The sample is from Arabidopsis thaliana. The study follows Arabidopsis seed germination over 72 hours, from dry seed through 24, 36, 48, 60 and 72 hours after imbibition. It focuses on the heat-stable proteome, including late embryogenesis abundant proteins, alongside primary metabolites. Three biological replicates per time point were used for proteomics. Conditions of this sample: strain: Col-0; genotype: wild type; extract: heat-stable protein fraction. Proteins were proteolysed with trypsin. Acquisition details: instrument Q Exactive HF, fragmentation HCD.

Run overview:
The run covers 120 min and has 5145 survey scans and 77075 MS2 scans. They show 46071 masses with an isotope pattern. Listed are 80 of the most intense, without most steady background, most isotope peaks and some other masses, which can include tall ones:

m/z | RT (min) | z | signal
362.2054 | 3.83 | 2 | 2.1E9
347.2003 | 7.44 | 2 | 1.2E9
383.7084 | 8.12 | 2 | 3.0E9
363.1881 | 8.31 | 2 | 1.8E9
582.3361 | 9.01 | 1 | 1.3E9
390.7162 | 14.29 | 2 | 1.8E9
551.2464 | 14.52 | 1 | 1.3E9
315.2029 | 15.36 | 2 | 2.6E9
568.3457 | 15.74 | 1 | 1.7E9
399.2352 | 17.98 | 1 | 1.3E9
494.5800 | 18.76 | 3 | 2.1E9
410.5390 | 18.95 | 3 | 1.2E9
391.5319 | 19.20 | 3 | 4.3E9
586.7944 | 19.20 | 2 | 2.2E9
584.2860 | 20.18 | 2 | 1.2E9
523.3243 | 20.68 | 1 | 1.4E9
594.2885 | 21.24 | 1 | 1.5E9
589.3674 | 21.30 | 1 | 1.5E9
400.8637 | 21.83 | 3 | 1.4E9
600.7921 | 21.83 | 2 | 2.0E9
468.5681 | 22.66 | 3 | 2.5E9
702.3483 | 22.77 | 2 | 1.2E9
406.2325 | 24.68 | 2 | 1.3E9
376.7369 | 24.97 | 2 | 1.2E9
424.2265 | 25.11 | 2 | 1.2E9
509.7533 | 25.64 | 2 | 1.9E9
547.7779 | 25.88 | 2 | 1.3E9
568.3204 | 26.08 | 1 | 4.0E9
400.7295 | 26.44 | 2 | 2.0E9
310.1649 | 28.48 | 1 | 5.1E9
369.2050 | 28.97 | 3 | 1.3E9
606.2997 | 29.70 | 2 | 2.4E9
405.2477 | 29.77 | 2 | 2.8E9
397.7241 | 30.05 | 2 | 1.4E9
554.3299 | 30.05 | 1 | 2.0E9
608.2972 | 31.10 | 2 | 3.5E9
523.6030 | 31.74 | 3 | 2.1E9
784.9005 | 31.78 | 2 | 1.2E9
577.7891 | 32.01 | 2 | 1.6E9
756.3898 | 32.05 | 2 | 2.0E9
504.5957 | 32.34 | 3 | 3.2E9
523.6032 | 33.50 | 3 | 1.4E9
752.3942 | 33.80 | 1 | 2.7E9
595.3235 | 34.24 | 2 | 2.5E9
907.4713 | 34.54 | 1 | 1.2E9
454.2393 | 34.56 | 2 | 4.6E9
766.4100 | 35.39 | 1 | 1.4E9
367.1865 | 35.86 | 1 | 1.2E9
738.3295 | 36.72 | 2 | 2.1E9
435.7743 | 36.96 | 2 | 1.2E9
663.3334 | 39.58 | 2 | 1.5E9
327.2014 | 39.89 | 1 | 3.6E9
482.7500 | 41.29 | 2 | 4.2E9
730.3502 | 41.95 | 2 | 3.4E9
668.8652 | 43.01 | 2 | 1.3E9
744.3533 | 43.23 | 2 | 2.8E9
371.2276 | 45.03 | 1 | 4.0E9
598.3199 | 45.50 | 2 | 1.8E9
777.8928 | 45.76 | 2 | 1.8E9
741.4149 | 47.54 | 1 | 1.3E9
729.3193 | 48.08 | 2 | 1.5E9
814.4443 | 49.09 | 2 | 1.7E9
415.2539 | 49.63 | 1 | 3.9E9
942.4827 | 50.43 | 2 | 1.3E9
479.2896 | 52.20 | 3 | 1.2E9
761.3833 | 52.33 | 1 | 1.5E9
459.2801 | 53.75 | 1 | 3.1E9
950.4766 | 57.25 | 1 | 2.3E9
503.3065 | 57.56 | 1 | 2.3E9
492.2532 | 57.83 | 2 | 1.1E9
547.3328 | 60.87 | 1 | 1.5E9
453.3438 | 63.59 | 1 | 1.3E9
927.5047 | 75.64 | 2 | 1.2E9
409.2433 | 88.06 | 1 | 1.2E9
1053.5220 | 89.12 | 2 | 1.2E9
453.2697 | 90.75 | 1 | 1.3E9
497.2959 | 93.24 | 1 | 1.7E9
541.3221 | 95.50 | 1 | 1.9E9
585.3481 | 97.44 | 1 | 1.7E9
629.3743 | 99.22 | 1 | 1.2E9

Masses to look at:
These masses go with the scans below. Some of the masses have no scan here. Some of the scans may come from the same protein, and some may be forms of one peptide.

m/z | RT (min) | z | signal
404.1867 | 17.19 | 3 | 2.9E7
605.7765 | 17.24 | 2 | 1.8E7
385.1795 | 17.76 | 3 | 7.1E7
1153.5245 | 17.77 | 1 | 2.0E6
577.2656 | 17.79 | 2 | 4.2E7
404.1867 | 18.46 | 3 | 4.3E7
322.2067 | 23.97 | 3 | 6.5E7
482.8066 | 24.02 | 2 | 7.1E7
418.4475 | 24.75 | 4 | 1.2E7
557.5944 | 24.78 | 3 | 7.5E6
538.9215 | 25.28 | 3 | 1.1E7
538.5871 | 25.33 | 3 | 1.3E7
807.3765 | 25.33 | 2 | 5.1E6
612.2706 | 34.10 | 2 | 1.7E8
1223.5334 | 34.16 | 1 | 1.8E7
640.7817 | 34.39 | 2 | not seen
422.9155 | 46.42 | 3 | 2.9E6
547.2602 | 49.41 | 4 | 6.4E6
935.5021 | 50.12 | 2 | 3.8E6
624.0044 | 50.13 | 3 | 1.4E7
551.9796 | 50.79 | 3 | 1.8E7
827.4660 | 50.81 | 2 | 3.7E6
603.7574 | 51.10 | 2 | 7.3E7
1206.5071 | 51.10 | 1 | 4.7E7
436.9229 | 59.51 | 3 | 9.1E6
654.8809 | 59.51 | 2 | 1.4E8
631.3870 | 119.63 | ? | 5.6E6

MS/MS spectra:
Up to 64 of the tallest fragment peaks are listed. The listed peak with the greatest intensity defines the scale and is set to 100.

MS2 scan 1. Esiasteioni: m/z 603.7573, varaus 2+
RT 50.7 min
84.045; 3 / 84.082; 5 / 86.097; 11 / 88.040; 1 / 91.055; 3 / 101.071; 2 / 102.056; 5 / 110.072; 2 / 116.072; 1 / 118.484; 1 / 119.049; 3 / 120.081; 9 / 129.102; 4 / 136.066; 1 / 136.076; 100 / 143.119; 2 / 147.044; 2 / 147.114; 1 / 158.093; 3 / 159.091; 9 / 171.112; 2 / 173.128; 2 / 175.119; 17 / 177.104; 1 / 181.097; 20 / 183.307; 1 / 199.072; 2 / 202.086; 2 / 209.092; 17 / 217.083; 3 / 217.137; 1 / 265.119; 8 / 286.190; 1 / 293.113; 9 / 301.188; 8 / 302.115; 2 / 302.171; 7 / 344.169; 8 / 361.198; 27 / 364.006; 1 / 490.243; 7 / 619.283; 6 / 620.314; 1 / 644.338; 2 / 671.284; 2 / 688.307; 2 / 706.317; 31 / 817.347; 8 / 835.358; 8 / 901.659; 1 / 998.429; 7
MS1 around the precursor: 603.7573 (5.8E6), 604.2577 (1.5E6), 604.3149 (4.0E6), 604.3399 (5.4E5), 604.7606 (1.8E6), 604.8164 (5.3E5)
Peak assignments: y1 175.119, y2 361.198, y3 490.243, y4 619.283, y5 706.317, y6 835.358, y7 998.429, b2 209.092, y1-NH3 158.093, y2-NH3 344.169, y5-H2O 688.307, y6-H2O 817.347, a1 84.045, a2 181.097, ES-H2O internal 199.072, ES internal 217.083, YE-CO internal 265.119, YE internal 293.113, imm Q 101.071, imm E 102.056, imm Y 136.076, imm W 159.091
Likeliest peptide: (-17.03)-QPYESEEWR
Confidence: 99%
Source protein: 12S seed storage protein CRC (CRC, Q96318)

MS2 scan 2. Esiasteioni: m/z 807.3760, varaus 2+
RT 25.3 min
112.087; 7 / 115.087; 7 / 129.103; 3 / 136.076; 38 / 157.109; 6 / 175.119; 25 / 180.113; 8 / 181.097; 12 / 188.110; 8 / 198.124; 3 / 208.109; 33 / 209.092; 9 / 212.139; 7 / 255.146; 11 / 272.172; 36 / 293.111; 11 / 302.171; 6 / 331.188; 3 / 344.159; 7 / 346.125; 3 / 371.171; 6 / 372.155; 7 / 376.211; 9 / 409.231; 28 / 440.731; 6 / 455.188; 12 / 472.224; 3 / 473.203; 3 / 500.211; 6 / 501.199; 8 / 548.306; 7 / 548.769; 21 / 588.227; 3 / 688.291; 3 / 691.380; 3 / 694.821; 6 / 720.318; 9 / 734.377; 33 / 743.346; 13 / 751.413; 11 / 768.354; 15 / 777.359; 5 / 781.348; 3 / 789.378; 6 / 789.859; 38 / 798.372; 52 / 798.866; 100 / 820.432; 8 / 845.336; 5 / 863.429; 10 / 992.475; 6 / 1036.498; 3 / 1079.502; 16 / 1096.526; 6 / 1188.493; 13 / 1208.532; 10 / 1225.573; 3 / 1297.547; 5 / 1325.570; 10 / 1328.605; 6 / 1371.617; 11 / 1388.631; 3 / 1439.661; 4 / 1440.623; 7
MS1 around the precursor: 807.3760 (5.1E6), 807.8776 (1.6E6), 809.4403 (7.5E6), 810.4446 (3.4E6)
Peak assignments: y1 175.119, y2 272.172, y3 409.231, y5 751.413, y6^2 440.731, y8 1096.526, y8^2 548.769, y9 1225.573, y10 1388.631, y10^2 694.821, y11^2 743.346, b11^2 720.318, y1-H2O 157.109, y2-NH3 255.146, y4-NH3 548.306, y6-NH3 863.429, y7-NH3 992.475, y8-NH3 1079.502, y10-NH3 1371.617, b2-H2O 208.109, b2-NH3 209.092, b3-H2O 371.171, b3-NH3 372.155, b4-H2O 500.211, b4-NH3 501.199, b5-NH3 588.227, b7-H2O 845.336, b9-NH3 1188.493, a2 198.124, precursor-H2O^2 798.372, precursor-NH3^2 798.866, ESE internal 346.125, imm R-NH3 112.087, imm Y 136.076
Likeliest peptide: QPYESEEWRHPR
Confidence: 99%
Source protein: 12S seed storage protein CRC (CRC, Q96318)

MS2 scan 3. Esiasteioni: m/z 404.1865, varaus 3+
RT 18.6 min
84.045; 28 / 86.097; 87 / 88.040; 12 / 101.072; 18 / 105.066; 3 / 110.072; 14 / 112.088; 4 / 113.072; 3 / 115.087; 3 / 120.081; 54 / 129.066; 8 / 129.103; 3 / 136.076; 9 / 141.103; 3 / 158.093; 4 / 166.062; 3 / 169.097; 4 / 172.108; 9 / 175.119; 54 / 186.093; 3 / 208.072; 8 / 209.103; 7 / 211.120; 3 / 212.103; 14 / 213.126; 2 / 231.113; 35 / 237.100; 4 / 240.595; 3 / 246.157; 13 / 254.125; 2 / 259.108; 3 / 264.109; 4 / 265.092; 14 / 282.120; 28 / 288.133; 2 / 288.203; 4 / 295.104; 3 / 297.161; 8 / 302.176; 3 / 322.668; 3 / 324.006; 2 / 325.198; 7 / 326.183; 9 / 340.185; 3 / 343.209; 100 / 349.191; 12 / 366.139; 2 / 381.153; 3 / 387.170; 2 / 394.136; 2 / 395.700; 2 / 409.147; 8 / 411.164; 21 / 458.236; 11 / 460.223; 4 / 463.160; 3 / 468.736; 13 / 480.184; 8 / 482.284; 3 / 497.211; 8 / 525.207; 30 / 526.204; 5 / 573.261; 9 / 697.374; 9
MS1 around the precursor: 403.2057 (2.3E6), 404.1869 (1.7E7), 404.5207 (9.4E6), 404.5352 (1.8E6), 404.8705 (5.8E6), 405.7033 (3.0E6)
Peak assignments: y1 175.119, y2 246.157, y3 343.209, y3^2 172.108, y4 458.236, y5 573.261, b2 282.120, b3 411.164, b4 525.207, y1-NH3 158.093, y3-H2O 325.198, y3-NH3 326.183, b2-H2O 264.109, a2 254.125, a4 497.211, PA-CO internal 141.103, PA internal 169.097, HEN internal 381.153, imm E-H2O 84.045, imm L/I 86.097, imm D 88.040, imm H 110.072, imm R-NH3 112.088
Likeliest peptide: (+57.02)-SHENIDDPAR
Confidence: 50%
Alternatives: SH(+57.02)ENIDDPAR (prob. 25%)
Source protein: 12S seed storage protein CRC (CRC, Q96318), if the peptide is right

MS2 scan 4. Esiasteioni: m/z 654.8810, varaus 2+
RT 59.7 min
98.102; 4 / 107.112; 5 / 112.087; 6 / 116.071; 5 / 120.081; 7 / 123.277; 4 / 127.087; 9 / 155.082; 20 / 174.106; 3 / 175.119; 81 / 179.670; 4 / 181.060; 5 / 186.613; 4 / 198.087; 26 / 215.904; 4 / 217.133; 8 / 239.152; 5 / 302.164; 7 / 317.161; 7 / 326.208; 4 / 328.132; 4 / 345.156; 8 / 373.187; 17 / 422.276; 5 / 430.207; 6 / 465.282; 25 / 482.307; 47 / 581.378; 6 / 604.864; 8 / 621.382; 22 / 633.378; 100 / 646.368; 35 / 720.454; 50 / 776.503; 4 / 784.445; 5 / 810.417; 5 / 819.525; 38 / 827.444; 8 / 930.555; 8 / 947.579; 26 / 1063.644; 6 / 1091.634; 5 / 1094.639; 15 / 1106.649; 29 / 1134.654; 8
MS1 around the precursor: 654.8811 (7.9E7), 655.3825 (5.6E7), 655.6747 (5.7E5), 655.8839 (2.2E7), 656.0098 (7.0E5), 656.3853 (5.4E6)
Peak assignments: y1 175.119, y4 482.307, y10^2 604.864, b2 198.087, b3 345.156, b7 827.444, b10 1134.654, y4-NH3 465.282, y5-NH3 621.382, y6-NH3 720.454, y7-NH3 819.525, y8-NH3 947.579, y9-NH3 1094.639, b7-NH3 810.417, a3 317.161, a10 1106.649, precursor-NH3^2 646.368, PFQ internal 373.187, imm R-NH3 112.087, imm F 120.081
Likeliest peptide: (+43.01)-GPFQVVRPPLR
Confidence: 85%
Source protein: 12S seed storage protein CRC (CRC, Q96318)

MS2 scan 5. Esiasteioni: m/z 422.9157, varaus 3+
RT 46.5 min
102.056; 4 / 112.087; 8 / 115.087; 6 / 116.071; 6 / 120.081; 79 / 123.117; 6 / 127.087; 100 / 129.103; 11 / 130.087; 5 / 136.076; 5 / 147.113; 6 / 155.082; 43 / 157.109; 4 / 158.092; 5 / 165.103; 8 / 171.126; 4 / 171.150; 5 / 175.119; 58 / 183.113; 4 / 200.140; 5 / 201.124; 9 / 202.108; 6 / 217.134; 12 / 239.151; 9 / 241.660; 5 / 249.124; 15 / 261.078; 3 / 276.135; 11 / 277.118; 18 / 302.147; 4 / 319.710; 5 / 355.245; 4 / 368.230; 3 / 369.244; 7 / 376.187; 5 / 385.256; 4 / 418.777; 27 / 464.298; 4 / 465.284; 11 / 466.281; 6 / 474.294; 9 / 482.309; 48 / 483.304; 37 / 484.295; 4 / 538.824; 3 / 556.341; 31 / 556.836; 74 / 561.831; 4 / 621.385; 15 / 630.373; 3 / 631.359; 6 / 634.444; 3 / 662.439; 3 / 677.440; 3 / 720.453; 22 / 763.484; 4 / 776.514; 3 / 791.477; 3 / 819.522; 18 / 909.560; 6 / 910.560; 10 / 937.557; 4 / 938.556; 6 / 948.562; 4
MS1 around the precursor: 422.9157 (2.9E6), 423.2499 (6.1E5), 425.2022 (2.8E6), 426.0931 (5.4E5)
Peak assignments: y1 175.119, y3 385.256, y4 482.309, y4^2 241.660, y5^2 319.710, y6^2 369.244, y7^2 418.777, y8^2 483.304, y9^2 556.836, b2 155.082, b3 302.147, y1-H2O 157.109, y1-NH3 158.092, y3-NH3 368.230, y4-H2O 464.298, y4-NH3 465.284, y5-NH3 621.385, y6-NH3 720.453, y7-NH3 819.522, y8-NH3 948.562, a2 127.087, FQ(+0.98)-CO internal 249.124, FQ(+0.98) internal 277.118, VVR internal 355.245, FQ(+0.98)V internal 376.187, imm R-NH3 112.087, imm F 120.081
Likeliest peptide: GPFQ(+0.98)VVRPPLR
Confidence: 99%
Source protein: 12S seed storage protein CRC (CRC, Q96318)

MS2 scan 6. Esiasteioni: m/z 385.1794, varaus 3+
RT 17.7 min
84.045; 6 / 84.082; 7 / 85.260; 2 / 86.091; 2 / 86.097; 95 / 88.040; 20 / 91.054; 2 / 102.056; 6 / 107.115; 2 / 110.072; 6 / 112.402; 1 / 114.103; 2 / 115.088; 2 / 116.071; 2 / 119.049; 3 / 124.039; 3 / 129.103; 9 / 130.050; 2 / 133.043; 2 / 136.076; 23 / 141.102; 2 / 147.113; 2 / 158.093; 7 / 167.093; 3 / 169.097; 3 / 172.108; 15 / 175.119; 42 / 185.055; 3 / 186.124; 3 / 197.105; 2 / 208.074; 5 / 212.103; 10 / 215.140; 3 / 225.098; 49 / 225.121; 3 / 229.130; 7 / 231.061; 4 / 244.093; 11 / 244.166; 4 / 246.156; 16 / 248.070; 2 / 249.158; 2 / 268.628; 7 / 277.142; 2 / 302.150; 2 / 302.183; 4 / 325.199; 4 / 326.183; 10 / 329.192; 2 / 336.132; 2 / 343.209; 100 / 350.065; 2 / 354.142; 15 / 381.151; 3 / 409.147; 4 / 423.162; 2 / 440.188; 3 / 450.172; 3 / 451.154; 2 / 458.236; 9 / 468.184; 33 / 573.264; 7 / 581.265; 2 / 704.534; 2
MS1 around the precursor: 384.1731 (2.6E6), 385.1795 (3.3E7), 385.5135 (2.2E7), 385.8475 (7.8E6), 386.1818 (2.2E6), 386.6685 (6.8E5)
Peak assignments: y1 175.119, y2 246.156, y3 343.209, y3^2 172.108, y4 458.236, y5 573.264, b2 225.098, b3 354.142, b4 468.184, b5 581.265, y1-NH3 158.093, y2-NH3 229.130, y3-H2O 325.199, y3-NH3 326.183, b3-H2O 336.132, b4-H2O 450.172, b4-NH3 451.154, a2 197.105, a4 440.188, PA-CO internal 141.102, PA internal 169.097, DD internal 231.061, EN internal 244.093, HEN internal 381.151, imm E-H2O 84.045, imm L/I 86.097, imm D 88.040, imm E 102.056, imm H 110.072
Likeliest peptide: SHENIDDPAR
Confidence: 99%
Source protein: 12S seed storage protein CRC (CRC, Q96318)

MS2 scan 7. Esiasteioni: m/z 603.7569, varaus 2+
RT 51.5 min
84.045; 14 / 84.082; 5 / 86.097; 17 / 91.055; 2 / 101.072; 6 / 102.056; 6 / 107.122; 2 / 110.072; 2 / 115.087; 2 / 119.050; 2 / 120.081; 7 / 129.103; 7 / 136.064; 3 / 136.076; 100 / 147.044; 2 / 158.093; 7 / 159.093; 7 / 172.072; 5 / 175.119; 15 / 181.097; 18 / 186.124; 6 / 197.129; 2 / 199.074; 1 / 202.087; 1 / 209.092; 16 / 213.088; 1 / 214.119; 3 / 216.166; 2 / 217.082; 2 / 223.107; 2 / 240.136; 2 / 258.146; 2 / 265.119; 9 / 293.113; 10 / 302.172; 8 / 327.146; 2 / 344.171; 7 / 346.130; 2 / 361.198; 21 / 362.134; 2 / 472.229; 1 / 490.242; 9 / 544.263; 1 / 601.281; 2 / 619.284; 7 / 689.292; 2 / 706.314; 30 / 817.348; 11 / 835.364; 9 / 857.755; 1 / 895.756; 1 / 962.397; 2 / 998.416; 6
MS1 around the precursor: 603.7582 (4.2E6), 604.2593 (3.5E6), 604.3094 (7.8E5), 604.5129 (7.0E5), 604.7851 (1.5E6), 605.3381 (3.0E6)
The same precursor as scan 1. The peaks in common include that scan's b2, y1, y2, y3, y4, y5, y6 and y7.
Peak assignments: y1 175.119, y2 361.198, y3 490.242, y4 619.284, y5 706.314, y6 835.364, y7 998.416, b2 209.092, y1-NH3 158.093, y2-NH3 344.171, y3-H2O 472.229, y4-H2O 601.281, y5-NH3 689.292, y6-H2O 817.348, a1 84.045, a2 181.097, ES-H2O internal 199.074, ES internal 217.082, YE-CO internal 265.119, YE internal 293.113, imm Q 101.072, imm E 102.056, imm Y 136.076, imm W 159.093
Likeliest peptide: (-17.03)-QPYESEEWR
Confidence: 99%
Source protein: 12S seed storage protein CRC (CRC, Q96318)

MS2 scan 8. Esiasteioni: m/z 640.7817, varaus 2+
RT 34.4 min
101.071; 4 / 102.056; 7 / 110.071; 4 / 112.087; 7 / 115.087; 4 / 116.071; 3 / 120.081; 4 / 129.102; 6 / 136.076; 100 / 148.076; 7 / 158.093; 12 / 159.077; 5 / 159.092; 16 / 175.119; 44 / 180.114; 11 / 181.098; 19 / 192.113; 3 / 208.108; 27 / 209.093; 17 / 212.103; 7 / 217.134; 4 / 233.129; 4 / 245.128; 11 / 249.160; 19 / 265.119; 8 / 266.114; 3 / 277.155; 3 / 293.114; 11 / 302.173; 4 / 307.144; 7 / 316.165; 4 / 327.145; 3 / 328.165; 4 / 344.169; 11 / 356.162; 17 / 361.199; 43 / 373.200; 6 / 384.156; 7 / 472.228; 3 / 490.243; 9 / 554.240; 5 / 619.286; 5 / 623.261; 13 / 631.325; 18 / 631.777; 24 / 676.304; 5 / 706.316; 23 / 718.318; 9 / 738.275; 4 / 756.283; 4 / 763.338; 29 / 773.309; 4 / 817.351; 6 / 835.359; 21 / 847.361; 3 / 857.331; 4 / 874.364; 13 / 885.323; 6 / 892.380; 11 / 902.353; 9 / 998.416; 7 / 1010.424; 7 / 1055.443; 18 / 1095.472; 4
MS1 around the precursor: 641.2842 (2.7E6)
Relative to scan 1, this peptide measures about 74.05 Da heavier. Recurring here: that scan's y1, y2, y3, y4, y5, y6 and y7.
Peak assignments: y1 175.119, y2 361.199, y3 490.243, y4 619.286, y5 706.316, y6 835.359, y7 998.416, y8 1095.472, y2-NH3 344.169, y3-H2O 472.228, y6-H2O 817.351, b2-NH3 266.114, b6-H2O 773.309, b7-H2O 902.353, a1 158.093, precursor-H2O^2 631.777, YE-CO internal 265.119, YE internal 293.114, imm Q 101.071, imm E 102.056, imm R-NH3 112.087, imm Y 136.076, imm W 159.092
Likeliest peptide: (+57.02)-QPYESEEWR
Confidence: 50%
Alternatives: QPYESE(+57.02)EWR (prob. 10%); QPYE(+57.02)SEEWR (prob. 10%)
Source protein: 12S seed storage protein CRC (CRC, Q96318), if the peptide is right

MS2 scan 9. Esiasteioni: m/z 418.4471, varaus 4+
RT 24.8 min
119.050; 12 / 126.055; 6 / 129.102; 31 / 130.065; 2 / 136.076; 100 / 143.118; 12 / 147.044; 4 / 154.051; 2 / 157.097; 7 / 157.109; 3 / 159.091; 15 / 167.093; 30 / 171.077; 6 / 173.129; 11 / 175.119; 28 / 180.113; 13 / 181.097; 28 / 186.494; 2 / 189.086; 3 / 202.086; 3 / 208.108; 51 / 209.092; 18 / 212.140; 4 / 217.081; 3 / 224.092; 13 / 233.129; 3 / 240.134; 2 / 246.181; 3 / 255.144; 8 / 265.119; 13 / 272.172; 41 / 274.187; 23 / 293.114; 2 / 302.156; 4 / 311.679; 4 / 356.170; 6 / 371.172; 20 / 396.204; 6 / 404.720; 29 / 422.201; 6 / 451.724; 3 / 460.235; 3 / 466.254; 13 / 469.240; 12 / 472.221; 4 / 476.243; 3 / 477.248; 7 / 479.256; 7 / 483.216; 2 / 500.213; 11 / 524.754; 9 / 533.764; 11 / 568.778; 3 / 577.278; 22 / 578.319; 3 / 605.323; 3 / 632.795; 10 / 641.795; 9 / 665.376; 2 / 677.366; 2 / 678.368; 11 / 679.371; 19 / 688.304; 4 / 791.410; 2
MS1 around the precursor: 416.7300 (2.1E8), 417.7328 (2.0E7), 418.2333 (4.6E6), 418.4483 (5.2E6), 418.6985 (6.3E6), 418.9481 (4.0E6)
Compared with scan 2, this peptide measures about 57.02 Da heavier. Shared peaks include that scan's y1 and y2. Shifted by that mass, divided by the ion's charge: scan 2's y3 to 466.254, y6^2 to 469.240, y8^2 to 577.278.
Peak assignments: y1 175.119, y2 272.172, y3 466.254, y4^2 311.679, y5^2 404.720, y6^2 469.240, y7^2 533.764, y8^2 577.278, y9^2 641.795, y1-H2O 157.109, y2-NH3 255.144, y4-NH3 605.323, y5-NH3 791.410, y5-NH3^2 396.204, y6-H2O^2 460.235, y7-H2O^2 524.754, y9-H2O^2 632.795, b2-H2O 208.108, b2-NH3 209.092, b3-H2O 371.172, b4-H2O 500.213, ES-CO internal 189.086, ES internal 217.081, YE-CO internal 265.119, YE internal 293.114, imm Y 136.076, imm W 159.091
Likeliest peptide: QPYESEEWRH(+57.02)PR
Confidence: 90%
Source protein: 12S seed storage protein CRC (CRC, Q96318)

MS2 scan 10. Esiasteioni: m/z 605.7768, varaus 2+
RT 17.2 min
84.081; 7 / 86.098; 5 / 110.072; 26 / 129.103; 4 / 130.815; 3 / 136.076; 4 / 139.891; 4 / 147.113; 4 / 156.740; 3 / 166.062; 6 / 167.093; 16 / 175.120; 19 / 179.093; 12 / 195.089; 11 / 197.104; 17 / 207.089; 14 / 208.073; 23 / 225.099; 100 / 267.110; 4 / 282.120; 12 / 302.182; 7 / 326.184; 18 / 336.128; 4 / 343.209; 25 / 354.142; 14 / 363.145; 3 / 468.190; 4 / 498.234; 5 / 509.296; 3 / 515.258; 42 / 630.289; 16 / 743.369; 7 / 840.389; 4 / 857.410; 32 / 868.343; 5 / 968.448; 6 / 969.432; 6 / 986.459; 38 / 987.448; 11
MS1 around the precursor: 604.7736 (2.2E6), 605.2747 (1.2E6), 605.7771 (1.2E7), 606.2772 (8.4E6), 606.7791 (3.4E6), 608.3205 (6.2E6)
Against scan 6, this peptide measures about 57.02 Da heavier. The peaks in common include that scan's b2, b3, b4, y1 and y3. Shifted by that mass: that scan's y4 to 515.258, y5 to 630.289.
Peak assignments: y1 175.120, y3 343.209, y4 515.258, y5 630.289, y6 743.369, y7 857.410, y8 986.459, b2 225.099, b3 354.142, b4 468.190, b7 868.343, y3-NH3 326.184, y4-NH3 498.234, y7-NH3 840.389, y8-H2O 968.448, y8-NH3 969.432, b2-H2O 207.089, b3-H2O 336.128, a2 197.104, HE internal 267.110, imm L/I 86.098, imm H 110.072
Likeliest peptide: SHENIDD(+57.02)PAR
Confidence: 75%
Source protein: 12S seed storage protein CRC (CRC, Q96318), if the peptide is right

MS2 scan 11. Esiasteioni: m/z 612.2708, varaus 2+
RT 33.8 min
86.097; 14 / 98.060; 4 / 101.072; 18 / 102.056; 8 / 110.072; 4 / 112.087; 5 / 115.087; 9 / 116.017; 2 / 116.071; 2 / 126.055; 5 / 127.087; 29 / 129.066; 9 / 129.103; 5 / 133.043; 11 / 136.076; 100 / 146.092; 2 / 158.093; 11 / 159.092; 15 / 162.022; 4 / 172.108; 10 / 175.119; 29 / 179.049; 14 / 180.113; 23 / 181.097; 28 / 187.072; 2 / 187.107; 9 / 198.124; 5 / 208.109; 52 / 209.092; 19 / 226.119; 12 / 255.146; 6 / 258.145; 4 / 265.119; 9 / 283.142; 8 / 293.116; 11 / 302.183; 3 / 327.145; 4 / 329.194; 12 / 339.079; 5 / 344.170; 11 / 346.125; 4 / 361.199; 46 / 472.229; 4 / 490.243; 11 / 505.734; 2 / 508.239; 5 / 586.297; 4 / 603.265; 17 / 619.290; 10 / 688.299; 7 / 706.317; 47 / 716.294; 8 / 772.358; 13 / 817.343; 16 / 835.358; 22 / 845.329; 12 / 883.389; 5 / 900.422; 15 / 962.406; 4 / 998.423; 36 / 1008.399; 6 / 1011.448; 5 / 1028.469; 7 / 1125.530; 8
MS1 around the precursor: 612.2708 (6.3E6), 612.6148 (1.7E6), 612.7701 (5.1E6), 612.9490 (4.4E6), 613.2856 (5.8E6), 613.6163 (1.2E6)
Against scan 1, this peptide measures about 17.03 Da heavier. The peaks in common include that scan's y1, y2, y3, y4, y5, y6 and y7. Shifted by that mass: scan 1's b2 to 226.119.
Peak assignments: y1 175.119, y2 361.199, y3 490.243, y4 619.290, y5 706.317, y6 835.358, y7 998.423, b2 226.119, y1-NH3 158.093, y2-NH3 344.170, y3-H2O 472.229, y6-H2O 817.343, b2-H2O 208.109, b2-NH3 209.092, b6-H2O 716.294, b7-H2O 845.329, a1 101.072, a2 198.124, precursor-H2O^2 603.265, YE-CO internal 265.119, YE internal 293.116, ESE internal 346.125, imm E 102.056, imm R-NH3 112.087, imm Y 136.076, imm W 159.092
Likeliest peptide: QPYESEEWR
Confidence: 99%
Source protein: 12S seed storage protein CRC (CRC, Q96318)

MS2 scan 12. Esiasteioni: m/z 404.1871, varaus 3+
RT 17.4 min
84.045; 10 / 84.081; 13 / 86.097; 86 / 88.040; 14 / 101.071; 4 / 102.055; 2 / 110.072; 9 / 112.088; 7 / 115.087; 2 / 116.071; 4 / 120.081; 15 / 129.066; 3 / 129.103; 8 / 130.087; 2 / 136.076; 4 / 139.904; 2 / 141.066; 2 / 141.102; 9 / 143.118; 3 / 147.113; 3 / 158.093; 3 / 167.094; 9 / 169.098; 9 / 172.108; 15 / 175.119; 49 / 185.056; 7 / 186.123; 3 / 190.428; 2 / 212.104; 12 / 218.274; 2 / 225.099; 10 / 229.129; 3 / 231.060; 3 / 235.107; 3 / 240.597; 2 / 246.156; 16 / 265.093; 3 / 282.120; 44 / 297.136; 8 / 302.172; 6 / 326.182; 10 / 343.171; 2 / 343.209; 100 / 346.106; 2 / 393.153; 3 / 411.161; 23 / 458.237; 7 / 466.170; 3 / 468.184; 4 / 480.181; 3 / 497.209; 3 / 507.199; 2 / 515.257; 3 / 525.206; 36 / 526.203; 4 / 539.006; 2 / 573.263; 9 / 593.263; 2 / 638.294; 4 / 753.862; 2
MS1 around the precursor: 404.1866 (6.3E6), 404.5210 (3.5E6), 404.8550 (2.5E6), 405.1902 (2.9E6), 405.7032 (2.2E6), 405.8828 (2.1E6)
Relative to scan 6, this peptide measures about 57.02 Da heavier. Shared peaks include that scan's y1, y2, y3, y3^2, y4 and y5. Shifted by that mass: that scan's b2 to 282.120, b3 to 411.161, b4 to 525.206, b5 to 638.294.
Peak assignments: y1 175.119, y2 246.156, y3 343.209, y3^2 172.108, y4 458.237, y5 573.263, b2 282.120, b3 411.161, b4 525.206, b5 638.294, y1-NH3 158.093, y2-NH3 229.129, y3-NH3 326.182, b3-H2O 393.153, b4-H2O 507.199, a4 497.209, PA-CO internal 141.102, PA internal 169.098, DD internal 231.060, imm E-H2O 84.045, imm L/I 86.097, imm D 88.040, imm E 102.055, imm H 110.072, imm R-NH3 112.088
Likeliest peptide: (+57.02)-SHENIDDPAR
Confidence: 65%
Alternatives: SH(+57.02)ENIDDPAR (prob. 10%)
Source protein: 12S seed storage protein CRC (CRC, Q96318), if the peptide is right

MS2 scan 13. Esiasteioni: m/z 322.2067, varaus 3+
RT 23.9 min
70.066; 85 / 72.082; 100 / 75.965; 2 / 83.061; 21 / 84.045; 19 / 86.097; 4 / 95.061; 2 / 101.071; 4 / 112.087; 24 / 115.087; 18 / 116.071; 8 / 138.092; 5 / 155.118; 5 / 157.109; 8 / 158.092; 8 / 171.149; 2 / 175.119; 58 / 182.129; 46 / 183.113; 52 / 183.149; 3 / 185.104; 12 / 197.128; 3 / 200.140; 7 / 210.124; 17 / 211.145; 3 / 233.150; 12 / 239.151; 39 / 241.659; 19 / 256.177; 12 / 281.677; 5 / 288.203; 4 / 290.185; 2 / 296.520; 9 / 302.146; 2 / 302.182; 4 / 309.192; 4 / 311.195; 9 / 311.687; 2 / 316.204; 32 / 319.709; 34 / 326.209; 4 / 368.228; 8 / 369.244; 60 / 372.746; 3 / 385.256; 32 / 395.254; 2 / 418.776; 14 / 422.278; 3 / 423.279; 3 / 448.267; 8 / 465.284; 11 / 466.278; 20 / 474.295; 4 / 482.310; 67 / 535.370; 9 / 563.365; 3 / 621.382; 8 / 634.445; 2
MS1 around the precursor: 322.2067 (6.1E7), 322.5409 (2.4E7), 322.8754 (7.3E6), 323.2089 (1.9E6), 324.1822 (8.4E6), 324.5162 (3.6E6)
Against scan 5, this peptide measures about 302.13 Da lighter. The peaks in common include that scan's y1, y3, y4, y4^2, y5^2, y6^2 and y7^2.
Peak assignments: y1 175.119, y2 288.203, y3 385.256, y4 482.310, y4^2 241.659, y5^2 319.709, y6^2 369.244, y7^2 418.776, y1-H2O 157.109, y1-NH3 158.092, y3-NH3 368.228, y4-NH3 465.284, y5-NH3 621.382, y5-NH3^2 311.195, b2-H2O 210.124, b3-H2O 309.192, b4-NH3 466.278, b4-H2O^2 233.150, b5-H2O^2 281.677, a1 101.071, a2 200.140, precursor-H2O^3 316.204, PL-CO internal 183.149, PL internal 211.145, VR internal 256.177, imm P 70.066, imm V 72.082, imm Q-NH3 84.045, imm L/I 86.097, imm R-NH3 112.087
Likeliest peptide: QVVRPPLR
Confidence: 99%
Source protein: 12S seed storage protein CRC (CRC, Q96318)

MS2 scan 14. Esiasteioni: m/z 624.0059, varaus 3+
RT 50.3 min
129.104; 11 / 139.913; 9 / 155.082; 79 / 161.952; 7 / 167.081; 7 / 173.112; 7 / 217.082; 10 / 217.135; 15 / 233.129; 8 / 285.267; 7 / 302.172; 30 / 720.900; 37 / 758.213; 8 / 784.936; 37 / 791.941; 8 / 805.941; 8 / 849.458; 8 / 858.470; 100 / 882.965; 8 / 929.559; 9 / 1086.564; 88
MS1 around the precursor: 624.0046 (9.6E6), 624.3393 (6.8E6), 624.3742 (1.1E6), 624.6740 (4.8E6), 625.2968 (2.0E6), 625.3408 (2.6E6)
Compared with scan 5, this peptide measures about 603.27 Da heavier. Recurring here: that scan's b2. Moved by the same mass, divided by the ion's charge: scan 5's y8^2 to 784.936 (y13^2 here), y9^2 to 858.470 (y14^2 here).
Peak assignments: y9 1086.564, y12^2 720.900, y13^2 784.936, y14^2 858.470, b2 155.082, y2-H2O 217.082, y14-H2O^2 849.458
Likeliest peptide: GPFQVVRPPLRQPYES
Confidence: 90%
Source protein: 12S seed storage protein CRC (CRC, Q96318)

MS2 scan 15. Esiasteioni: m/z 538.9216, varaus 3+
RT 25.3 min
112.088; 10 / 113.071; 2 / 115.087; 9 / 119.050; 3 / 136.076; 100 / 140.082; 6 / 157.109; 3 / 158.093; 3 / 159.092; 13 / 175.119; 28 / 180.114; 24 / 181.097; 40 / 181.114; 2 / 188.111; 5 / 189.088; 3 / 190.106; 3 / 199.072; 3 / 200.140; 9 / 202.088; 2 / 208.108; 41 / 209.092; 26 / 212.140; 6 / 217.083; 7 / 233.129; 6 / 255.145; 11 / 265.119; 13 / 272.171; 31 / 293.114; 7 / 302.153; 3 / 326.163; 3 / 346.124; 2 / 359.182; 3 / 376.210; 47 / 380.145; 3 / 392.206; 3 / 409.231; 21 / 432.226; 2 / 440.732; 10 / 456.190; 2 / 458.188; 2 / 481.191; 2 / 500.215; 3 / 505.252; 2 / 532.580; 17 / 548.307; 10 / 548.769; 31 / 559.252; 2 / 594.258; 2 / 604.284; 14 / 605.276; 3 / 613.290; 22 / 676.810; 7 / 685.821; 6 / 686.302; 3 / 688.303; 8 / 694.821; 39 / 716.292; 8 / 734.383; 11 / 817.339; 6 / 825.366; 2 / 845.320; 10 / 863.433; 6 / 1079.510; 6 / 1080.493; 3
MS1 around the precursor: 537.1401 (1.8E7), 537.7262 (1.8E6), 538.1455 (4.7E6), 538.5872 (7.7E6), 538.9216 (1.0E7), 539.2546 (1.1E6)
Peak assignments: y1 175.119, y2 272.171, y3 409.231, y5^2 376.210, y6^2 440.732, y7^2 505.252, y8^2 548.769, y9^2 613.290, y10^2 694.821, y1-H2O 157.109, y1-NH3 158.093, y2-NH3 255.145, y3-NH3 392.206, y4-NH3 548.307, y5-NH3 734.383, y6-NH3 863.433, y8-NH3 1079.510, y9-H2O^2 604.284, y10-H2O^2 685.821, y10-NH3^2 686.302, b2-H2O 208.108, b2-NH3 209.092, b4-H2O 500.215, b6-H2O 716.292, b9-H2O^2 594.258, precursor-H2O^3 532.580, ES-CO internal 189.088, ES-H2O internal 199.072, ES internal 217.083, YE-CO internal 265.119, YE internal 293.114, ESE internal 346.124, YES internal 380.145, imm R-NH3 112.088, imm Y 136.076, imm W 159.092
Likeliest peptide: QPYESEEWRHPR isolated at M+1
Confidence: 99%
Source protein: 12S seed storage protein CRC (CRC, Q96318)

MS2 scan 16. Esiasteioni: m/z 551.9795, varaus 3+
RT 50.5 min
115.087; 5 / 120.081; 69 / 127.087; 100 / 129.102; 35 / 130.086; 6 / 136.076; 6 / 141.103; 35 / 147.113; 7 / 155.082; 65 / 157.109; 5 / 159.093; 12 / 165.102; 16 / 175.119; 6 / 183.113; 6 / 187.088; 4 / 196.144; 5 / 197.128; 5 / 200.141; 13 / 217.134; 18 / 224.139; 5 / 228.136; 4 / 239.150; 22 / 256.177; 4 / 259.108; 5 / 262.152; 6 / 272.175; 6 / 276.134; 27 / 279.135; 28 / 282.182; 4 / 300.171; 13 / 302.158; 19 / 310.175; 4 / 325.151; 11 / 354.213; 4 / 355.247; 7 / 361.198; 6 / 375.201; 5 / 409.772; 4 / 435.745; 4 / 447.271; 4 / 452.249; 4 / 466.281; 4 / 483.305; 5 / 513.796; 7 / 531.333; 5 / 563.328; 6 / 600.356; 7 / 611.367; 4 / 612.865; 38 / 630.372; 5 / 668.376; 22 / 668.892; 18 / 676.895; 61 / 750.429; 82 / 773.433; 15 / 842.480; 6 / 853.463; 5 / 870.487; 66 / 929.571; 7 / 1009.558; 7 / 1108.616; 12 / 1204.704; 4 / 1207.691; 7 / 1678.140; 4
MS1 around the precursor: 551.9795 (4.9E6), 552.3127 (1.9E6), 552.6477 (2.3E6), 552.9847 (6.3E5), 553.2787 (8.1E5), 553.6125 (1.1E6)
Against scan 14, the neutral mass is about 216.08 Da lighter. The peaks in common include scan 14's b2. Moved by the same mass, divided by the ion's charge: scan 14's y9 to 870.487 (y7 here), y12^2 to 612.865 (y10^2 here), y13^2 to 676.895 (y11^2 here), y14^2 to 750.429 (y12^2 here).
Peak assignments: y2 279.135, y6 773.433, y7 870.487, y7^2 435.745, y8^2 513.796, y9^2 563.328, y10^2 612.865, y11^2 676.895, y12^2 750.429, b2 155.082, y7-NH3 853.463, y8-NH3 1009.558, y10-NH3 1207.691, y11-NH3^2 668.376, a2 127.087, QV-CO internal 200.141, QV internal 228.136, VR internal 256.177, FQ internal 276.134, VVR internal 355.247, FQV internal 375.201, QVVR internal 483.305, imm F 120.081, imm Y 136.076
Likeliest peptide: GPFQVVRPPLRQPY
Confidence: 99%
Source protein: 12S seed storage protein CRC (CRC, Q96318)

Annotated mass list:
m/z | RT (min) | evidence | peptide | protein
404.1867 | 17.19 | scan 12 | (+57.02)-SHENIDDPAR (uncertain) | CRC, if the peptide is right
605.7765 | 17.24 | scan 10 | SHENIDD(+57.02)PAR (uncertain) | CRC, if the peptide is right
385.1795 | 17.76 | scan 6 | SHENIDDPAR | CRC
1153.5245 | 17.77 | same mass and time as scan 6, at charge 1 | SHENIDDPAR | CRC
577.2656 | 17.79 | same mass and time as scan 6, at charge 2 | SHENIDDPAR | CRC
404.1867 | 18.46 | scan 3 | (+57.02)-SHENIDDPAR (uncertain) | CRC, if the peptide is right
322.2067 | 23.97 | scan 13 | QVVRPPLR | CRC
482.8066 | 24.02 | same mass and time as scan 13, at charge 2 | QVVRPPLR | CRC
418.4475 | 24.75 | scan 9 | QPYESEEWRH(+57.02)PR | CRC
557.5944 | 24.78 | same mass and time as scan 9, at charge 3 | QPYESEEWRH(+57.02)PR | CRC
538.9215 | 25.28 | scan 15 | QPYESEEWRHPR isolated at M+1 | CRC
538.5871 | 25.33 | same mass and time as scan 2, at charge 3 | QPYESEEWRHPR | CRC
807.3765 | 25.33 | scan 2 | QPYESEEWRHPR | CRC
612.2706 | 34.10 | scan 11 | QPYESEEWR | CRC
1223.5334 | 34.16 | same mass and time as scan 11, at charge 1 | QPYESEEWR | CRC
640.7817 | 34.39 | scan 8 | (+57.02)-QPYESEEWR (uncertain) | CRC, if the peptide is right
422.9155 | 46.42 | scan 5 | GPFQ(+0.98)VVRPPLR | CRC
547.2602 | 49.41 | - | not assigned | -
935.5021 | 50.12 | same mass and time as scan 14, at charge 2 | GPFQVVRPPLRQPYES | CRC
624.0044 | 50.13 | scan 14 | GPFQVVRPPLRQPYES | CRC
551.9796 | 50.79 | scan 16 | GPFQVVRPPLRQPY | CRC
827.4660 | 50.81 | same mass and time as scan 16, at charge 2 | GPFQVVRPPLRQPY | CRC
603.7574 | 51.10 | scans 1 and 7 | (-17.03)-QPYESEEWR | CRC
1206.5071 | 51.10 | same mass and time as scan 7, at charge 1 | (-17.03)-QPYESEEWR | CRC
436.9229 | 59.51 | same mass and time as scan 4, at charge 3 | (+43.01)-GPFQVVRPPLR | CRC
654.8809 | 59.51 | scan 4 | (+43.01)-GPFQVVRPPLR | CRC
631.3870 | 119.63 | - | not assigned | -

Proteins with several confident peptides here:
- Scans 1, 2, 4, 5, 6, 7, 9, 11, 13, 14, 15 and 16: 7 peptides of 12S seed storage protein CRC (CRC, Q96318). These scans cover residues 306-328 and 344-353 of its 524 residues. Scans 3, 8, 10 and 12 may belong here too.